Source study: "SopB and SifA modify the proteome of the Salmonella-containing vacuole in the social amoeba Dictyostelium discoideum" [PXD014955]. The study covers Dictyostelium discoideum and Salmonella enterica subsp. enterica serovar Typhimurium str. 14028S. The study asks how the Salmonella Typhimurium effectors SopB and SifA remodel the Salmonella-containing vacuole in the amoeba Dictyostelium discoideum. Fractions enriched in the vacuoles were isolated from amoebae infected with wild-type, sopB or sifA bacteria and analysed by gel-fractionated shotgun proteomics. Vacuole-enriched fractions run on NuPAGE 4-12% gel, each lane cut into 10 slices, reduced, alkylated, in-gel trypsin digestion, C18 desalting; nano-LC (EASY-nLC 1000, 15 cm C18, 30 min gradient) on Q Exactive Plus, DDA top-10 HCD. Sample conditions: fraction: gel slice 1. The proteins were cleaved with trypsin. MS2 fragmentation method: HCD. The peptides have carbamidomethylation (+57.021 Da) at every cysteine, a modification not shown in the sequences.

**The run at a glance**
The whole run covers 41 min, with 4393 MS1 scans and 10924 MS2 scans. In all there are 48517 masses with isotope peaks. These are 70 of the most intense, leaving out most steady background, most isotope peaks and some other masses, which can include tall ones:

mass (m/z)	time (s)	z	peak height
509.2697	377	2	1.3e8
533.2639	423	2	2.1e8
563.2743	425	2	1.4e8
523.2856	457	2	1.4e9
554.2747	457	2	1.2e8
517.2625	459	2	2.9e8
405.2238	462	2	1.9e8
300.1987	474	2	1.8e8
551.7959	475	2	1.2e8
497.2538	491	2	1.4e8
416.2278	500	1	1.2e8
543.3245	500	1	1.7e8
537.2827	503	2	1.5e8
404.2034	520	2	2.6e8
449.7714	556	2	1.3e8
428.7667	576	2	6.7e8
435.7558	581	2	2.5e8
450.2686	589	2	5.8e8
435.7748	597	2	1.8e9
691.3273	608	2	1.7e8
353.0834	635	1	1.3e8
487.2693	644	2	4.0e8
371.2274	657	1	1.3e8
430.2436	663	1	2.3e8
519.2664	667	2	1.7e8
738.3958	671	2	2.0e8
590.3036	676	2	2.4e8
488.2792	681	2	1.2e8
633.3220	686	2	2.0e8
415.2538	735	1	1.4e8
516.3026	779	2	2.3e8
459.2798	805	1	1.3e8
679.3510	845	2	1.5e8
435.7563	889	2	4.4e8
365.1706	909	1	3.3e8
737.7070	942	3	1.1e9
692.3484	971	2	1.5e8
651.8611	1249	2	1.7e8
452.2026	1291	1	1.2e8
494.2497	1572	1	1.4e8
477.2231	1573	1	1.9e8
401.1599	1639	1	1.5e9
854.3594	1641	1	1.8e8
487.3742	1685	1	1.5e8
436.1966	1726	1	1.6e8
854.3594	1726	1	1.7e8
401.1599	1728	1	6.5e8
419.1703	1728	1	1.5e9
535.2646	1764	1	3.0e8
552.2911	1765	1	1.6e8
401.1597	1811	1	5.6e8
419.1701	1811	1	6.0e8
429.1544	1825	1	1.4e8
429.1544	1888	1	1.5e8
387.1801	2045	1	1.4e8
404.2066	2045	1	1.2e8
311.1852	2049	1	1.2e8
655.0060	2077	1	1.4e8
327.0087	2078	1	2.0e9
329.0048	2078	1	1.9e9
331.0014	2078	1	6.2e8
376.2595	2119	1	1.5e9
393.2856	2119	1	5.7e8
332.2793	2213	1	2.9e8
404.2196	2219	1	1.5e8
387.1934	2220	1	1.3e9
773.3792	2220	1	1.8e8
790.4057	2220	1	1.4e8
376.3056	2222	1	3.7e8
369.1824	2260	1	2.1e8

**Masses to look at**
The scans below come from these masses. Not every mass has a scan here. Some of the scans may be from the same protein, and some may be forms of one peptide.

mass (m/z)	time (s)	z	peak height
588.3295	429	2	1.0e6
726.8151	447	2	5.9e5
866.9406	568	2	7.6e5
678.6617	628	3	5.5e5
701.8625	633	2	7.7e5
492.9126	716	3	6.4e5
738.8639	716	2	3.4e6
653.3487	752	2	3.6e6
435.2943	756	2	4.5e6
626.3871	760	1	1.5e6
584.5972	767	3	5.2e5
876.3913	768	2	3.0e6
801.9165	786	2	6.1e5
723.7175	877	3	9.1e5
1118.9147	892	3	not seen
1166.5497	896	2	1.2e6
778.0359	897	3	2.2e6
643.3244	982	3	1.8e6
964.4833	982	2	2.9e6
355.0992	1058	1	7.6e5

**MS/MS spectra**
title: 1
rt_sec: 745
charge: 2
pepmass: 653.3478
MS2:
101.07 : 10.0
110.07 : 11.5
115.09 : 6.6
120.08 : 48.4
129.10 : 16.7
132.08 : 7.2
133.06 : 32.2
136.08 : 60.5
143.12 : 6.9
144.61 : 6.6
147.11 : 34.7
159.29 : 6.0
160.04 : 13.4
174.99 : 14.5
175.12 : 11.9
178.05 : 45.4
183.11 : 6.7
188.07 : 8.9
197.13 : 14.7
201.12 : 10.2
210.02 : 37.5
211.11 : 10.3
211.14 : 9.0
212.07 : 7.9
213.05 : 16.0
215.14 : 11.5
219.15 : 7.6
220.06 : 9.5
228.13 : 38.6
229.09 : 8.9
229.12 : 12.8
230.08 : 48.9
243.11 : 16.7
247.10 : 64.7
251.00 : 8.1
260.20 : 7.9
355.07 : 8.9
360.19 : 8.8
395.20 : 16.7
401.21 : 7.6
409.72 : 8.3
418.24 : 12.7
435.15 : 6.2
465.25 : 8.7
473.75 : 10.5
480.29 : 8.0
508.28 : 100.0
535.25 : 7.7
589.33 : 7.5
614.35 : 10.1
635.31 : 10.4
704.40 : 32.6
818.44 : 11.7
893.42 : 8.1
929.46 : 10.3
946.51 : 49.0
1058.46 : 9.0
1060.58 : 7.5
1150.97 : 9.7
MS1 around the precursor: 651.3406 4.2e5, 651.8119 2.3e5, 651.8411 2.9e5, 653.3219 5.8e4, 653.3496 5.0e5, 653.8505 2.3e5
Ions assigned:
ion	m/z
Q immonium	101.07
H immonium	110.07
y1	133.06
y2-H2O	229.09
y2-NH3	230.08
y2	247.10
y3	360.19
b4	395.20
b8-NH3++	401.21
b8++	409.72
b9-NH3++	465.25
b9++	473.75
a5	480.29
b5	508.28
b7	704.40
b8	818.44
b9	946.51
Best hit: GSLHLPVNQINN
Est. probability: 95%
Protein: Calcium-transporting ATPase PAT1 (patA, P54678)

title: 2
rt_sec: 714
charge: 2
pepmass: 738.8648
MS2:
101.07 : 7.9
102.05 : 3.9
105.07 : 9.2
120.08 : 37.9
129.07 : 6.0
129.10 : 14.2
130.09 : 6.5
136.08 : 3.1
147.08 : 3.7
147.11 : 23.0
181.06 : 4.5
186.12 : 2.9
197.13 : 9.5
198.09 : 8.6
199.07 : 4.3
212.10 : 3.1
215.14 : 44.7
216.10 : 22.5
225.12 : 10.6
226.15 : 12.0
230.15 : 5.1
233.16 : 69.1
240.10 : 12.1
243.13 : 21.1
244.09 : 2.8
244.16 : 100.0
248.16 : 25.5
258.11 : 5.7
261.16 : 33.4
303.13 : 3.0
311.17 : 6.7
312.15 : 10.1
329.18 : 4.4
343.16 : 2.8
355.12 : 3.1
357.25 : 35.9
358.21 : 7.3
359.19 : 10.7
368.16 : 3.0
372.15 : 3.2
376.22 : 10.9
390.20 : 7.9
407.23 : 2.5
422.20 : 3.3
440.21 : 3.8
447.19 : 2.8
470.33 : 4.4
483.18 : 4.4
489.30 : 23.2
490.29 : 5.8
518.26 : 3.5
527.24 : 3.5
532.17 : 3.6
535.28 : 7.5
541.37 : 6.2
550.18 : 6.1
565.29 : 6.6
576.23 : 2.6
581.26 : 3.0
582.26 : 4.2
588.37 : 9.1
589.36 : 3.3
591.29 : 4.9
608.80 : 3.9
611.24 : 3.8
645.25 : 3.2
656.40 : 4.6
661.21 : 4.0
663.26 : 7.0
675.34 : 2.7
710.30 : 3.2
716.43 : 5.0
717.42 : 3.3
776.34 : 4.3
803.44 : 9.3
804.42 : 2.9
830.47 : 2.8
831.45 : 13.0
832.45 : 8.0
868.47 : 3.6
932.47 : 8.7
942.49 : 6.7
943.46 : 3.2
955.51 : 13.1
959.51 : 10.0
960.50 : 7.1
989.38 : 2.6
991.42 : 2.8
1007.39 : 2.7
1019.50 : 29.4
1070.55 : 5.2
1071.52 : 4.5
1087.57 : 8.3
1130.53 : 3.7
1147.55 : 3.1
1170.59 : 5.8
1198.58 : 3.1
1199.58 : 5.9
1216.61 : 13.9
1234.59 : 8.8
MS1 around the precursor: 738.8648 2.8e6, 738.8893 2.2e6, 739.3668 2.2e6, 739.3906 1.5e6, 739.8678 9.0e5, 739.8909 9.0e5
Ions assigned:
ion	m/z
Q immonium	101.07
a1	102.05
y1-H2O	129.10
y1-NH3	130.09
y1	147.11
a2	215.14
b2-H2O	225.12
y2-H2O	226.15
b2	243.13
y2	244.16
int. SQS	303.13
int. LSQ-H2O	311.17
b3-H2O	312.15
int. LSQ	329.18
y3	357.25
b4-H2O	440.21
int. M(ox)DAI	447.19
y4	470.33
b5-H2O	527.24
y5	541.37
y11-H2O++	608.80
y6	656.40
y7	803.44
y8-CH4SO	868.47
y8	932.47
y9-CH4SO	955.51
b9-H2O	989.38
b9	1007.39
y9	1019.50
y10-NH3	1130.53
y10	1147.55
y11-CH4SO	1170.59
y11	1234.59
Best hit: ELSQSEM(ox)DAILPK
Est. probability: 99%
Protein: Calcium-transporting ATPase PAT1 (patA, P54678)
Likely also present: FLEQQNQVLETK/2 at m/z 738.89, with y2 248.16, b2 261.16, b3 390.20, b4 518.26, y7 831.45, y8 959.51, y9 1087.57, y10 1216.61

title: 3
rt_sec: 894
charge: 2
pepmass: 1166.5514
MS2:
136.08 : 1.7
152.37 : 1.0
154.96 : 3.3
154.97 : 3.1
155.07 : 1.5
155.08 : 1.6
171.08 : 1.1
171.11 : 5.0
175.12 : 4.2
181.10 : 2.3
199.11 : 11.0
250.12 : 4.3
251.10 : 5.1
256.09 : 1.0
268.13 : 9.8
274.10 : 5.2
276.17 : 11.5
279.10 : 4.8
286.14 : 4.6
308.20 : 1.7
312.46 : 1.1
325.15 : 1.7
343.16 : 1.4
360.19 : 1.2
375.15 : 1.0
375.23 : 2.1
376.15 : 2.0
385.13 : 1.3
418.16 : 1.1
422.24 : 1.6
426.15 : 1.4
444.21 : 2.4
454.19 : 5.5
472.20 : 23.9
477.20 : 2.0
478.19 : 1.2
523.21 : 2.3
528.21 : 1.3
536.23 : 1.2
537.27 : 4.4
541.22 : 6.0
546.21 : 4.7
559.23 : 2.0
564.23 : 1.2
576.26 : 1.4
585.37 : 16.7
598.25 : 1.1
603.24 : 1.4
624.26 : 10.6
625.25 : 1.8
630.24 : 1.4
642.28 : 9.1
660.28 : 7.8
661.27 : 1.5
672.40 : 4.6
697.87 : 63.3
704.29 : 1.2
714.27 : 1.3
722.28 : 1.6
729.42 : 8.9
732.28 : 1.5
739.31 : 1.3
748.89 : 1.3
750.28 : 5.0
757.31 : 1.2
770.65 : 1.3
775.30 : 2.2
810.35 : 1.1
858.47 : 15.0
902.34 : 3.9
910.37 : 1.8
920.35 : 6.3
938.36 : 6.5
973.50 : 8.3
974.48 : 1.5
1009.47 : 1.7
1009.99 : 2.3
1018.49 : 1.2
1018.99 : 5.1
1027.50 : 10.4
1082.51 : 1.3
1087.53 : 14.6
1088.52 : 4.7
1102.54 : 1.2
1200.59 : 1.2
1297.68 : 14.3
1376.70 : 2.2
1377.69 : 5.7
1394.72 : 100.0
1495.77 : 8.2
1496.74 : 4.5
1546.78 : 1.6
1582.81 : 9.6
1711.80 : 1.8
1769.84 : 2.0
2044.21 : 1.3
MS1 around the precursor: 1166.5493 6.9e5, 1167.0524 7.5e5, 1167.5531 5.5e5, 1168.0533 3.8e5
Ions assigned:
ion	m/z
Y immonium	136.08
int. PT-CO	171.11
y1	175.12
int. PT-H2O	181.10
int. PT	199.11
a2	251.10
int. SGE-H2O	256.09
int. PTS-H2O	268.13
int. SGE	274.10
y2	276.17
b2	279.10
int. PTS	286.14
int. PPI	308.20
int. IND	343.16
int. TSGE	375.15
y3	375.23
b3	376.15
int. PPIN	422.24
int. INDE	472.20
b4	477.20
a5	536.23
int. PPIND	537.27
b5-H2O	546.21
int. PTSGES	559.23
b5	564.23
y5	585.37
b6-H2O	603.24
y6	672.40
y13++	697.87
y7	729.42
b7-H2O	732.28
y8	858.47
b9-H2O	920.35
b9	938.36
y9	973.50
y20-NH3++	1018.99
y20++	1027.50
y10	1087.53
y12	1297.68
y13-NH3	1377.69
y13	1394.72
y14	1495.77
y15	1582.81
Best hit: DYPTSGESTPPINDEGSPLVTR
Est. probability: 99%
Protein: Calcium-transporting ATPase PAT1 (patA, P54678)

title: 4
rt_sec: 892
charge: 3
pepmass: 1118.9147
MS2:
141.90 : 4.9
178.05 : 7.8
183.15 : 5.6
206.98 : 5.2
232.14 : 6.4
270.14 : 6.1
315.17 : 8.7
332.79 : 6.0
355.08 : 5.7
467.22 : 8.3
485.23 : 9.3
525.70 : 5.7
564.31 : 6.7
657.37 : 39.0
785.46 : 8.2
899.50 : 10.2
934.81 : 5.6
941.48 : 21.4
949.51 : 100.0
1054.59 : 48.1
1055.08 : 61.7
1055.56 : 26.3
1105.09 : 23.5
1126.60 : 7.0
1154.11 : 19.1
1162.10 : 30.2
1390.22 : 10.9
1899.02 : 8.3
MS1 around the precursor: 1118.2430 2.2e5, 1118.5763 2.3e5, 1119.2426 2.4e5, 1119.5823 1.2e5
Ions assigned:
ion	m/z
y2	232.14
b3-H2O	270.14
int. SNL	315.17
b6-H2O	485.23
y6	657.37
y7	785.46
y8	899.50
y18++	949.51
y20++	1054.59
y21++	1105.09
y22++	1162.10
y26++	1390.22
Best hit: TSVGASANDNINTPIPSSSSNLVNLNKPTQVGR at M+2
Est. probability: 90%
Protein: Calcium-transporting ATPase PAT1 (patA, P54678)

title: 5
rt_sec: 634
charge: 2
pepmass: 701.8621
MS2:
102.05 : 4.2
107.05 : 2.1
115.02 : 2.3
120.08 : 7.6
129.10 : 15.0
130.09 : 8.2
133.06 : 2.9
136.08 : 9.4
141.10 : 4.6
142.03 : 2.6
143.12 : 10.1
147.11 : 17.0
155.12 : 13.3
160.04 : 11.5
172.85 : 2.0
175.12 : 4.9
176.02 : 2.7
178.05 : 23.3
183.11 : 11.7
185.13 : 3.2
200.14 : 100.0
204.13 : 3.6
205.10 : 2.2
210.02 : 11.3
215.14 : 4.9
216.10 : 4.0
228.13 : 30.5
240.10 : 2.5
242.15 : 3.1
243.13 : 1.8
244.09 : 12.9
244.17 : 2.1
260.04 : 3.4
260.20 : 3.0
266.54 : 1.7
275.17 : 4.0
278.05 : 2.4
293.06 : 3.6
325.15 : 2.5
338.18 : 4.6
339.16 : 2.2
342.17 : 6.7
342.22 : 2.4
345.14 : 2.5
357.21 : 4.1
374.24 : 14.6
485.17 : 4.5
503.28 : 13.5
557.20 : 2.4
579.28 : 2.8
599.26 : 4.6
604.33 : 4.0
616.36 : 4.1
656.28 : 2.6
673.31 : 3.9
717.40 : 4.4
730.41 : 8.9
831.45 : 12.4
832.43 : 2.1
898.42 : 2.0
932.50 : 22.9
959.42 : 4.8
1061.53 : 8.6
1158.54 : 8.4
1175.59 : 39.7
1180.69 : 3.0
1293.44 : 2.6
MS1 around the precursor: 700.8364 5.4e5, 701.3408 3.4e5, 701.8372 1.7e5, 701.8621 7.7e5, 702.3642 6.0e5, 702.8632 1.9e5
Ions assigned:
ion	m/z
E immonium	102.05
y1-H2O	129.10
y1-NH3	130.09
y1	147.11
a2	200.14
int. IE-CO	215.14
int. TN	216.10
b2	228.13
int. IE	243.13
int. NE	244.09
y2	260.20
b3-NH3	325.15
b3	342.17
int. NET	345.14
y3-NH3	357.21
y3	374.24
y4	503.28
y10-H2O++	579.28
y5	616.36
b6-NH3	656.28
b6	673.31
y6	730.41
y7	831.45
y8	932.50
y9	1061.53
y10-NH3	1158.54
y10	1175.59
Best hit: NINETTNIENIK
Est. probability: 99%
Protein: Uncharacterized protein (DDB_G0269644, Q55DJ0)

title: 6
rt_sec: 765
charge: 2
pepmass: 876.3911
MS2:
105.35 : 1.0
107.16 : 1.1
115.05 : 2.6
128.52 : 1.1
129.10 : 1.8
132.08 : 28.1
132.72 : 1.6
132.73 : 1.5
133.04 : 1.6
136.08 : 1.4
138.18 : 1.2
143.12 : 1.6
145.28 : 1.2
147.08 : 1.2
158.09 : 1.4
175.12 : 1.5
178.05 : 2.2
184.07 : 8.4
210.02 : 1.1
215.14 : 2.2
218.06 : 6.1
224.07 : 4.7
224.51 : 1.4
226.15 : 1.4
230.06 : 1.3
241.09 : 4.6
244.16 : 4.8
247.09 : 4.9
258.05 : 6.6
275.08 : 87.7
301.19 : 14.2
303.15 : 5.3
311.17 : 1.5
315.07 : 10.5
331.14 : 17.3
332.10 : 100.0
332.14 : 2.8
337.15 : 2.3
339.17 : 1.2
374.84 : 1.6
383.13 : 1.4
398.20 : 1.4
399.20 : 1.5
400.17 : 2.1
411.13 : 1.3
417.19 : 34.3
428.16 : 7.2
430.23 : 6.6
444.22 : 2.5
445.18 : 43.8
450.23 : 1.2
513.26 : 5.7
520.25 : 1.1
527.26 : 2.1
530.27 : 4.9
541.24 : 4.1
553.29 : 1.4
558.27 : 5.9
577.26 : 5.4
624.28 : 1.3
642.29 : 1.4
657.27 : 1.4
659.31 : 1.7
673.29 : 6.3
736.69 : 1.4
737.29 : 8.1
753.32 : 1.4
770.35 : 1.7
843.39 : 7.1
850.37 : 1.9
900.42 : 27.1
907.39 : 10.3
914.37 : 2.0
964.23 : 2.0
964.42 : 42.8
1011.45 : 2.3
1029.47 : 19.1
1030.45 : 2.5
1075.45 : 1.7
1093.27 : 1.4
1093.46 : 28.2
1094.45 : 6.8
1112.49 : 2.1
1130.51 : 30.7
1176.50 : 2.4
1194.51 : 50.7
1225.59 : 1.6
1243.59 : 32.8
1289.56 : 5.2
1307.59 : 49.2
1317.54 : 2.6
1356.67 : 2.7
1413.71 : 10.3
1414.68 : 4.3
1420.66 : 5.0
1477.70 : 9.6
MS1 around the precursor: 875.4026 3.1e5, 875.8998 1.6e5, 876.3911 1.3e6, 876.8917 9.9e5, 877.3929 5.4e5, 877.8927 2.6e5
Ions assigned:
ion	m/z
int. GG	115.05
y1-H2O	129.10
C(cam) immonium	133.04
int. LT	215.14
int. CG	218.06
y2-H2O	226.15
y2	244.16
a2	247.09
b2-NH3	258.05
b2	275.08
y3	301.19
b3-NH3	315.07
int. CGI	331.14
b3	332.10
a4	417.19
b4-NH3	428.16
y4	430.23
int. CGIL	444.22
b4	445.18
a5	530.27
b5-NH3	541.24
b5	558.27
y5	577.26
b6-NH3	642.29
b6	659.31
y6-CH4SO	673.29
y6	737.29
b7-H2O	770.35
y7	850.37
y9-CH4SO	900.42
y8	907.39
y9	964.42
y10-CH4SO	1029.47
y10-H2O	1075.45
y10	1093.46
y11-CH4SO	1130.51
y11-H2O	1176.50
y11	1194.51
y12-CH4SO	1243.59
y12	1307.59
y14	1477.70
Best hit: NCGILTEGGLCM(ox)EGPK
Est. probability: 99%
Protein: Calcium-transporting ATPase PAT1 (patA, P54678)

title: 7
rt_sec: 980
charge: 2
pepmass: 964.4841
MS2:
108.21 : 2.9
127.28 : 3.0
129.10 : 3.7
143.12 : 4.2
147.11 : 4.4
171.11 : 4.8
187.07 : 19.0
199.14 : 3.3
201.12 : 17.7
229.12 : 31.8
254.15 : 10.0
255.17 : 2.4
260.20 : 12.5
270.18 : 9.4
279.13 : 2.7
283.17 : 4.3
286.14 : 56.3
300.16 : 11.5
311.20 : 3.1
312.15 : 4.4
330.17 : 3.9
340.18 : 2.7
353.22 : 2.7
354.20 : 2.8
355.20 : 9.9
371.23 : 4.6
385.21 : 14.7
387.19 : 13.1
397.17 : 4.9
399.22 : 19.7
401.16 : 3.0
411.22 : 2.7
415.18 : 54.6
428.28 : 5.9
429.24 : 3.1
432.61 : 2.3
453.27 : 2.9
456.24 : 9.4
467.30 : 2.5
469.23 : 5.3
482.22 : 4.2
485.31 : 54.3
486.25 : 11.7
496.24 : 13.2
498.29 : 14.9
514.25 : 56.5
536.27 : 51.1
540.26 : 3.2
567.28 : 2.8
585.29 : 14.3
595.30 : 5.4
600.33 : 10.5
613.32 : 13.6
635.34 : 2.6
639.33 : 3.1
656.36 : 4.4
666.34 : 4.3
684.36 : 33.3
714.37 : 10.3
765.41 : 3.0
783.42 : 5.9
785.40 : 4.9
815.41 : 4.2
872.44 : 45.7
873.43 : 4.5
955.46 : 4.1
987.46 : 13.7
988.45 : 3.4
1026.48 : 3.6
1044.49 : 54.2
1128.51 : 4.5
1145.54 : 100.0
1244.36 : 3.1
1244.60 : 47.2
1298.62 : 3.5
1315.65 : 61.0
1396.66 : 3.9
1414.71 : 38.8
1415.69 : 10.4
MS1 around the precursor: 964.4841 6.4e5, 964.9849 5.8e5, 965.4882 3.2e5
Ions assigned:
ion	m/z
y1-H2O	129.10
int. LG-CO	143.12
y1	147.11
int. LG	171.11
int. GE	187.07
int. VV	199.14
a2	201.12
b2	229.12
y2	260.20
int. VVA	270.18
b3	286.14
int. LGE	300.16
int. VAVT	371.23
int. GEVV	385.21
a4	387.19
b4-H2O	397.17
int. LGEV	399.22
b4	415.18
y4	428.28
y5	485.31
a5	486.25
b5-H2O	496.24
b5	514.25
b6-H2O	595.30
y6	600.33
b6	613.32
a7	656.36
b7-H2O	666.34
b7	684.36
y7	714.37
b8-H2O	765.41
b8	783.42
y9	872.44
y10	987.46
y11-H2O	1026.48
y11	1044.49
y12-NH3	1128.51
y12	1145.54
y13	1244.60
y14-NH3	1298.62
y14	1315.65
y15	1414.71
Best hit: DLGEVVAVTGDGTNDGPALK
Est. probability: 99%
Protein: Calcium-transporting ATPase PAT1 (patA, P54678)

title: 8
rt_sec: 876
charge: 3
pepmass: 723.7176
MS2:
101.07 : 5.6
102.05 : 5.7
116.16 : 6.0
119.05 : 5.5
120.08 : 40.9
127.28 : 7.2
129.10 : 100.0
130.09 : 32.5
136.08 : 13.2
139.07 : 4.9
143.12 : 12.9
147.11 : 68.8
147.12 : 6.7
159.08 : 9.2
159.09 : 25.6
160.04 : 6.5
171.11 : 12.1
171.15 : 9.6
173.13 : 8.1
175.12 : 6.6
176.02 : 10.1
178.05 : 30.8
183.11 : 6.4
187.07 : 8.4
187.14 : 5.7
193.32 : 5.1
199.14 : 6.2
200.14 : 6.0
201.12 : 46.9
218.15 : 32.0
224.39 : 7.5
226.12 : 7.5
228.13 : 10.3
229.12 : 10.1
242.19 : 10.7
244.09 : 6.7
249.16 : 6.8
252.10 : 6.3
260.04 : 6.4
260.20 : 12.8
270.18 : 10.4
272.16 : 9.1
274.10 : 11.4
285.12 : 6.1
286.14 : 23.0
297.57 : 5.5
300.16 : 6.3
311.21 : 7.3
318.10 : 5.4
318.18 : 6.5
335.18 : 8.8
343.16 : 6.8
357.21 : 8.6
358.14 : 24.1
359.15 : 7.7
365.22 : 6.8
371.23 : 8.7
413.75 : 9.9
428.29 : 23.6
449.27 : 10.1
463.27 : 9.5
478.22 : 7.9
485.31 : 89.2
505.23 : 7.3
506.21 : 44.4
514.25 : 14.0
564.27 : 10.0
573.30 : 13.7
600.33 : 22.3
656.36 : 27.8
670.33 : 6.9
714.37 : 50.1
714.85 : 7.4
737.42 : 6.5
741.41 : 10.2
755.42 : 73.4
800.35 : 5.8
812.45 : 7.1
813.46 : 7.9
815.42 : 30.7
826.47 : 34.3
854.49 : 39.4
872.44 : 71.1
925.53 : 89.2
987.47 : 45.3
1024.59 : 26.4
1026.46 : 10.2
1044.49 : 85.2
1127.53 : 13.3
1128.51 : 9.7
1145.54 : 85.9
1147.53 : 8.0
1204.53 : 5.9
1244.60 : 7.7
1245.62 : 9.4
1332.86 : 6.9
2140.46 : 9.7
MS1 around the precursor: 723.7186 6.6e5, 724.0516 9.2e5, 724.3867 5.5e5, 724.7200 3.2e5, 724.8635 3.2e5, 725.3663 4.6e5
Against scan 7, the neutral mass is about 241.18 Da heavier. Recurring here: that scan's y5, y6, y7, y9, y10, y11, y12 and y13. Shifted by that mass: scan 7's b4 to 656.36 (b6 here), b5 to 755.42 (b7 here), b6 to 854.49 (b8 here), b7 to 925.53 (b9 here), b8 to 1024.59 (b10 here).
Ions assigned:
ion	m/z
E immonium	102.05
y1-H2O	129.10
y1-NH3	130.09
int. LG-CO	143.12
y1	147.11
int. TG	159.08
int. LG	171.11
int. VV-CO	171.15
int. VT-CO	173.13
int. GE	187.07
int. VV	199.14
int. VT	201.12
int. GPA	226.12
int. DL	229.12
b2	242.19
y2	260.20
int. VVA	270.18
int. AVT	272.16
int. TGD	274.10
int. DLG	286.14
b3	357.21
int. VAVT	371.23
y4	428.29
b9++	463.27
y5	485.31
y12-H2O++	564.27
y6	600.33
b6	656.36
y7	714.37
b7-H2O	737.42
b7	755.42
y8	815.42
b8	854.49
y9	872.44
b9	925.53
y10	987.47
b10	1024.59
y11	1044.49
y12-H2O	1127.53
y12-NH3	1128.51
y12	1145.54
y13	1244.60
Best hit: LKDLGEVVAVTGDGTNDGPALK
Est. probability: 99%
Protein: Calcium-transporting ATPase PAT1 (patA, P54678)

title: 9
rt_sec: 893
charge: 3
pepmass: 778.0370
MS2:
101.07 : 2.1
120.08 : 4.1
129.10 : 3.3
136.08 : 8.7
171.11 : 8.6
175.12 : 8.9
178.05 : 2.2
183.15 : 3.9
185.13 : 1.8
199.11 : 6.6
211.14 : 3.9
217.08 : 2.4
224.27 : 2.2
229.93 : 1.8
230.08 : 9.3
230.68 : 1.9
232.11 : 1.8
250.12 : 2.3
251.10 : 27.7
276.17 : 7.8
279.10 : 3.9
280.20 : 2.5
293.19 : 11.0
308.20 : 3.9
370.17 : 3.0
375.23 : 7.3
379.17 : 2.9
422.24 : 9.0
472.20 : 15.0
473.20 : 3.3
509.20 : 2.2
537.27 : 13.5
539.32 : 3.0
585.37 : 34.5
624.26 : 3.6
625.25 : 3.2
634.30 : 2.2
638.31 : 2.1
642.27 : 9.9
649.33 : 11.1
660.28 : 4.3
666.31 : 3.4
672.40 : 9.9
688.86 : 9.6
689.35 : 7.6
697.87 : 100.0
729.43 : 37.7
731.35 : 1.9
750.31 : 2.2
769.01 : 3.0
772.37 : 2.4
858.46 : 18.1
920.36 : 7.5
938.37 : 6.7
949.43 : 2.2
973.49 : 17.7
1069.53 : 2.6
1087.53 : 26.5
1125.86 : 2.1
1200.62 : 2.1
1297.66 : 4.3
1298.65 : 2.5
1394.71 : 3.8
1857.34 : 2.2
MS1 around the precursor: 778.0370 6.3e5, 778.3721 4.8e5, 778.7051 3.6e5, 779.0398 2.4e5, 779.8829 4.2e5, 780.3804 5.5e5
The same neutral mass as scan 3, in a different charge state and at about the same time. Shared peaks include scan 3's y6, y7, y8, y9, y10, y12, y13 and y13++.
Ions assigned:
ion	m/z
Y immonium	136.08
int. PT-CO	171.11
y1	175.12
int. PI-CO	183.15
int. PT	199.11
int. PI	211.14
int. ES	217.08
int. ND	230.08
a2	251.10
y2	276.17
b2	279.10
y5++	293.19
int. PPI	308.20
y3	375.23
int. PPIN	422.24
int. INDE	472.20
int. PPIND	537.27
y5	585.37
y12++	649.33
int. PPINDE	666.31
y6	672.40
y13-H2O++	688.86
y13-NH3++	689.35
y13++	697.87
y7	729.43
p-NH3+++	772.37
y8	858.46
b9-H2O	920.36
b9	938.37
y9	973.49
y10-H2O	1069.53
y10	1087.53
y11	1200.62
y12	1297.66
y13	1394.71
Best hit: DYPTSGESTPPINDEGSPLVTR
Est. probability: 99%
Protein: Calcium-transporting ATPase PAT1 (patA, P54678)

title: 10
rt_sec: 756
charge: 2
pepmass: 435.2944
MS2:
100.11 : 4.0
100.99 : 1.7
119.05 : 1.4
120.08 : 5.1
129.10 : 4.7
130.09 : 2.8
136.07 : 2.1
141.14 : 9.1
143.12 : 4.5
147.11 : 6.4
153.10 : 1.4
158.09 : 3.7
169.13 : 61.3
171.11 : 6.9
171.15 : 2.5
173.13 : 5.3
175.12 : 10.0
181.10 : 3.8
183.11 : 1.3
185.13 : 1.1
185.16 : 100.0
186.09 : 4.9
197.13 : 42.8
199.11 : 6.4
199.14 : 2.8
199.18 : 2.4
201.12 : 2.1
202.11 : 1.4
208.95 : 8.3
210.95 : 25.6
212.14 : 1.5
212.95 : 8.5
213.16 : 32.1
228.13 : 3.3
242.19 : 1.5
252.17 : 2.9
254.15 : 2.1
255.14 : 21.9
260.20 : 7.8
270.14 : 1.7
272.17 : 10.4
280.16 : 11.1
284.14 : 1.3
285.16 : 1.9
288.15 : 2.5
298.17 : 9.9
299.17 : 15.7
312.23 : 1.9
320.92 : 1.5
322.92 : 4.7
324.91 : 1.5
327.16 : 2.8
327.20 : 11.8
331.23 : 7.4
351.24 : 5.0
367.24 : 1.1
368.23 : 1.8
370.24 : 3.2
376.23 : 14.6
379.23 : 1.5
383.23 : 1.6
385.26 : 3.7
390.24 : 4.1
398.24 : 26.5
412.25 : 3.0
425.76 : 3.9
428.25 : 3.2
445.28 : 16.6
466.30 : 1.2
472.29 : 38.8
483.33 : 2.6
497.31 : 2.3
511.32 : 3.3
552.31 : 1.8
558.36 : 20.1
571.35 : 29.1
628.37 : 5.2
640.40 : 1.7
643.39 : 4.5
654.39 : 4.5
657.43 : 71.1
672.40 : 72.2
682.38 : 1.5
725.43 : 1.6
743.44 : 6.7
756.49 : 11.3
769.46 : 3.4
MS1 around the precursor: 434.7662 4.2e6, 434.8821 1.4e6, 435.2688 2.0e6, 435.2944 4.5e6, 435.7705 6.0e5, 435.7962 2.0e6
Ions assigned:
ion	m/z
y1-H2O	129.10
y1-NH3	130.09
y1	147.11
a2	185.16
b2	213.16
y2-H2O	242.19
y2	260.20
int. INA	299.17
b3	312.23
int. VIN	327.20
y3	331.23
int. VINA	398.24
int. INAL	412.25
y4-NH3	428.25
y4	445.28
y5	558.36
y6-NH3	640.40
y6	657.43
y7	756.49
Best hit: LVVINALK
Est. probability: 99%
Protein: Calcium-transporting ATPase PAT1 (patA, P54678)

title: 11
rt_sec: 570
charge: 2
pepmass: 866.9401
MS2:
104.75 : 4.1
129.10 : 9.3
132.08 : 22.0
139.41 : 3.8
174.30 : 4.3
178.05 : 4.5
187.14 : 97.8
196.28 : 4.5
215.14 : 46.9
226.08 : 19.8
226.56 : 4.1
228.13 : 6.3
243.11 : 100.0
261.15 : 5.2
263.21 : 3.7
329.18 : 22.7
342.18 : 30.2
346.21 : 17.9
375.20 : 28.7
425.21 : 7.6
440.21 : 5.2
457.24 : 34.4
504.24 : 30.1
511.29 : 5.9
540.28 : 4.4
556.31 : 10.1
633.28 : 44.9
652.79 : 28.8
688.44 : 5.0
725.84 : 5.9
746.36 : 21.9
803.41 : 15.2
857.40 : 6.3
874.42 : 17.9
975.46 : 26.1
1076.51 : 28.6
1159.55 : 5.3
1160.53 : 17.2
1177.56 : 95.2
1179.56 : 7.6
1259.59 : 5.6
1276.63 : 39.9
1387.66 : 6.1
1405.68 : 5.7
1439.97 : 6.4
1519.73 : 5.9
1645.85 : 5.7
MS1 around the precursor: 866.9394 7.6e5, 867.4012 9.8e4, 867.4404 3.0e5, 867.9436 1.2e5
Ions assigned:
ion	m/z
y1-H2O	129.10
a2	187.14
b2	215.14
int. IN	228.13
int. NQ	243.11
y2	261.15
b3	329.18
int. NQV	342.18
y3	375.20
b4-NH3	440.21
b4	457.24
y4	504.24
b5	556.31
y5	633.28
y6	746.36
y7-NH3	857.40
y7	874.42
y8	975.46
y9	1076.51
y10-H2O	1159.55
y10-NH3	1160.53
y10	1177.56
y11-NH3	1259.59
y11	1276.63
y12-NH3	1387.66
Best hit: TINQVTTTQIEENNK
Est. probability: 99%
Protein: Major facilitator superfamily (MFS) profile domain-containing protein (DDB_G0287843, Q54JQ8)

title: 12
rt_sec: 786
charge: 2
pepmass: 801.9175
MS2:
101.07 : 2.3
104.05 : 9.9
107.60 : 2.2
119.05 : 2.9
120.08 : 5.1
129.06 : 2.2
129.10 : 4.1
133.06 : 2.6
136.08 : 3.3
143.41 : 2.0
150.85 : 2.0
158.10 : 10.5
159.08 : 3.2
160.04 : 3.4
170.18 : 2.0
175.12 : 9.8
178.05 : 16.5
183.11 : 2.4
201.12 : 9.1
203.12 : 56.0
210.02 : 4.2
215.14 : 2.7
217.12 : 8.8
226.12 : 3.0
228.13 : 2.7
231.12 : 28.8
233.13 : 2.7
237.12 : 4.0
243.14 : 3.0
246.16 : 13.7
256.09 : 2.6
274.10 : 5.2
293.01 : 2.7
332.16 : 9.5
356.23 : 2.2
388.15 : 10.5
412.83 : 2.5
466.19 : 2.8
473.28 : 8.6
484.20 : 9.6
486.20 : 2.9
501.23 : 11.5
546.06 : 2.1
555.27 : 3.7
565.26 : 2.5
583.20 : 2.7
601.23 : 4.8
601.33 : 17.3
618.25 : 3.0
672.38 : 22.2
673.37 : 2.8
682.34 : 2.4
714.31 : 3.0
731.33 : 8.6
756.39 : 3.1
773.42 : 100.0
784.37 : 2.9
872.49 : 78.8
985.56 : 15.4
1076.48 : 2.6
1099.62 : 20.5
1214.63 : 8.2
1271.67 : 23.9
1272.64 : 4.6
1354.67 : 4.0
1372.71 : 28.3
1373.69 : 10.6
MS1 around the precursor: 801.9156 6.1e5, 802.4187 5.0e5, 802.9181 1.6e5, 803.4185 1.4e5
Ions assigned:
ion	m/z
Q immonium	101.07
M immonium	104.05
int. TG	159.08
y1	175.12
int. VT-H2O	183.11
int. VT	201.12
a2	203.12
int. NL	228.13
b2	231.12
y2	246.16
int. TGD-H2O	256.09
int. TGD	274.10
b3	332.16
int. TGDN	388.15
y4	473.28
b5-H2O	486.20
b6-NH3	601.23
y5	601.33
b6	618.25
y6	672.38
b7-NH3	714.31
b7	731.33
y7-NH3	756.39
y7	773.42
y8	872.49
y9	985.56
y10	1099.62
y11	1214.63
y12	1271.67
y13-H2O	1354.67
y13	1372.71
Best hit: MVTGDNLVTAQNIAR
Est. probability: 99%
Protein: Calcium-transporting ATPase PAT1 (patA, P54678)

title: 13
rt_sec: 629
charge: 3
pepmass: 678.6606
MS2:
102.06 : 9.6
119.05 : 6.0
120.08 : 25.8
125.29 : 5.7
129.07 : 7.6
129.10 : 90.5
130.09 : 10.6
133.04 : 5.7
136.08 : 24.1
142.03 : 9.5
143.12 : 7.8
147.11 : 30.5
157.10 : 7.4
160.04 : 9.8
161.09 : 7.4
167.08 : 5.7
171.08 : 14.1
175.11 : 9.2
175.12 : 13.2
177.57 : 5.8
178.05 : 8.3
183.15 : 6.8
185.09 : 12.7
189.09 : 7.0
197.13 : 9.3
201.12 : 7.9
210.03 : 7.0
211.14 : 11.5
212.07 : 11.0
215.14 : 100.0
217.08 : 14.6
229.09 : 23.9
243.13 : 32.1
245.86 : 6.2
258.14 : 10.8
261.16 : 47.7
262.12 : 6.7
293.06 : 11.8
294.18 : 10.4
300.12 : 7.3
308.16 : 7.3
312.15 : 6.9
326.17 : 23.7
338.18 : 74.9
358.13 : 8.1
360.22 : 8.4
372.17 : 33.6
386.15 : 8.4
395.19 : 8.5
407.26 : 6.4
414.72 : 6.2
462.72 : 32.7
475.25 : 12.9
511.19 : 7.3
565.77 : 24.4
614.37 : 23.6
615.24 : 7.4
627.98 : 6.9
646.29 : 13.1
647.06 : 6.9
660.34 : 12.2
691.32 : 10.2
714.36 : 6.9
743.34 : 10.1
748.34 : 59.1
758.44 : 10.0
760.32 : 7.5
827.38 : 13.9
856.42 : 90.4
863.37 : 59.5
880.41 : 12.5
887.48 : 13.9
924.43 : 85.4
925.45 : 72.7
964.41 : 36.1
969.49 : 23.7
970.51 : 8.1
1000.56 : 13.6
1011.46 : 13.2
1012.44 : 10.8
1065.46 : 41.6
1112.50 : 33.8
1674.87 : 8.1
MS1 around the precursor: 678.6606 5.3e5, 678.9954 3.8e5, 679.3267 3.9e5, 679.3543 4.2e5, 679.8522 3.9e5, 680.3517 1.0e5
Ions assigned:
ion	m/z
E immonium	102.06
y1-H2O	129.10
y1-NH3	130.09
C(cam) immonium	133.04
y1	147.11
y2	261.16
y3	360.22
b6++	372.17
y4	475.25
b5	646.29
y6	691.32
b6	743.34
y7	748.34
b7	856.42
y8	863.37
y9	964.41
b8	969.49
y10	1065.46
Best hit: LKDCEPLITTDGSEDVNK
Est. probability: 99%
Protein: ALA-interacting subunit (DDB_G0276567, Q551J1)

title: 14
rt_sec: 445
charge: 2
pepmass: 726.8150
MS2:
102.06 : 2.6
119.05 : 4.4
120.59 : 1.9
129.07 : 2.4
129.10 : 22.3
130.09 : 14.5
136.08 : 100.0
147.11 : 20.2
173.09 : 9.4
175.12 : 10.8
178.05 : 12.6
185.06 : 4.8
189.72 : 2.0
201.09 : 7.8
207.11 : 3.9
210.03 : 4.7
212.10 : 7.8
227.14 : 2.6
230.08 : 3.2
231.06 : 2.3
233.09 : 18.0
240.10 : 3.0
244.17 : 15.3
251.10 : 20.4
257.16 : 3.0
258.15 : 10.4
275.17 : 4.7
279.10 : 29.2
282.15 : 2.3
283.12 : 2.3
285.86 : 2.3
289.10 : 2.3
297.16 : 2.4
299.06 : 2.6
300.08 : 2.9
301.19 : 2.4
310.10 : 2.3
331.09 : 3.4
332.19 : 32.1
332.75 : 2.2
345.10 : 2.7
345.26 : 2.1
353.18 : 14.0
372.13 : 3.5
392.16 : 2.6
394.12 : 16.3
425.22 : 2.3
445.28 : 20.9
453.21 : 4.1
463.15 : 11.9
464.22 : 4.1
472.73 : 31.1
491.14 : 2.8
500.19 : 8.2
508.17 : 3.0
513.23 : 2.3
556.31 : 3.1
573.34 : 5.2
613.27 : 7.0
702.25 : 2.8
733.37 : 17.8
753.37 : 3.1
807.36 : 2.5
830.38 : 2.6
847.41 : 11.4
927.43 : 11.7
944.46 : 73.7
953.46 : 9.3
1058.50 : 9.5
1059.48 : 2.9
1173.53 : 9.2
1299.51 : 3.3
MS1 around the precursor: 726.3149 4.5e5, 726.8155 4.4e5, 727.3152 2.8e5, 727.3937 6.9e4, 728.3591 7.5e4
Ions assigned:
ion	m/z
y1-H2O	129.10
y1-NH3	130.09
Y immonium	136.08
y1	147.11
int. NP	212.10
int. DN	230.08
int. DD	231.06
a2	251.10
y2-H2O	257.16
y2-NH3	258.15
y2	275.17
b2	279.10
y3	332.19
int. DDN	345.10
int. PNC	372.13
b3	394.12
y4	445.28
y8-NH3++	464.22
y8++	472.73
b4-NH3	491.14
int. PNCQ	500.19
b4	508.17
y5-NH3	556.31
y5	573.34
int. PNCQL	613.27
y6	733.37
y7-NH3	830.38
y7	847.41
y8-NH3	927.43
y8	944.46
y9	1058.50
y10	1173.53
Best hit: YDDNPNCQLGQK at M+1
Est. probability: 99%
Protein: ALA-interacting subunit (DDB_G0276567, Q551J1)

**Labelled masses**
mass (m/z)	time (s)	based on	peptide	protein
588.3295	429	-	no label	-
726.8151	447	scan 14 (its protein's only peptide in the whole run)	YDDNPNCQLGQK at M+1	ALA-interacting subunit (Q551J1) (rests on one peptide)
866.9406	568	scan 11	TINQVTTTQIEENNK	Major facilitator superfamily (MFS) profile domain-containing protein (Q54JQ8)
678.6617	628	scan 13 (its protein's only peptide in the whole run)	LKDCEPLITTDGSEDVNK	ALA-interacting subunit (Q551J1) (rests on one peptide)
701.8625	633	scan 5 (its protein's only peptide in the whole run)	NINETTNIENIK	Uncharacterized protein (Q55DJ0) (rests on one peptide)
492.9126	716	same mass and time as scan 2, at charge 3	ELSQSEM(ox)DAILPK	patA
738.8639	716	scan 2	ELSQSEM(ox)DAILPK	patA
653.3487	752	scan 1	GSLHLPVNQINN	patA
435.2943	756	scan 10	LVVINALK	patA
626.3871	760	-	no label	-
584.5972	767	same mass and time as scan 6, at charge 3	NCGILTEGGLCM(ox)EGPK	patA
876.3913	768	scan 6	NCGILTEGGLCM(ox)EGPK	patA
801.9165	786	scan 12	MVTGDNLVTAQNIAR	patA
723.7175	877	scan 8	LKDLGEVVAVTGDGTNDGPALK	patA
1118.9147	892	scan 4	TSVGASANDNINTPIPSSSSNLVNLNKPTQVGR at M+2	patA
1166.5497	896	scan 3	DYPTSGESTPPINDEGSPLVTR	patA
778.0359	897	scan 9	DYPTSGESTPPINDEGSPLVTR	patA
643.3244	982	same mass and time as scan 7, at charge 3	DLGEVVAVTGDGTNDGPALK	patA
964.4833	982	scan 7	DLGEVVAVTGDGTNDGPALK	patA
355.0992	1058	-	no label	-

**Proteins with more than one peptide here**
- Scans 1, 2, 3, 4, 6, 7, 8, 9, 10 and 12: 9 peptides of Calcium-transporting ATPase PAT1 (patA, P54678). These scans cover residues 602-632, 635-647, 666-687, 1010-1031, 1033-1065, 1077-1084 and 1104-1115 of its 1115 residues.
- Scans 13 and 14: 2 peptides of ALA-interacting subunit (DDB_G0276567, Q551J1). These scans cover residues 65-76 and 127-144 of its 312 residues.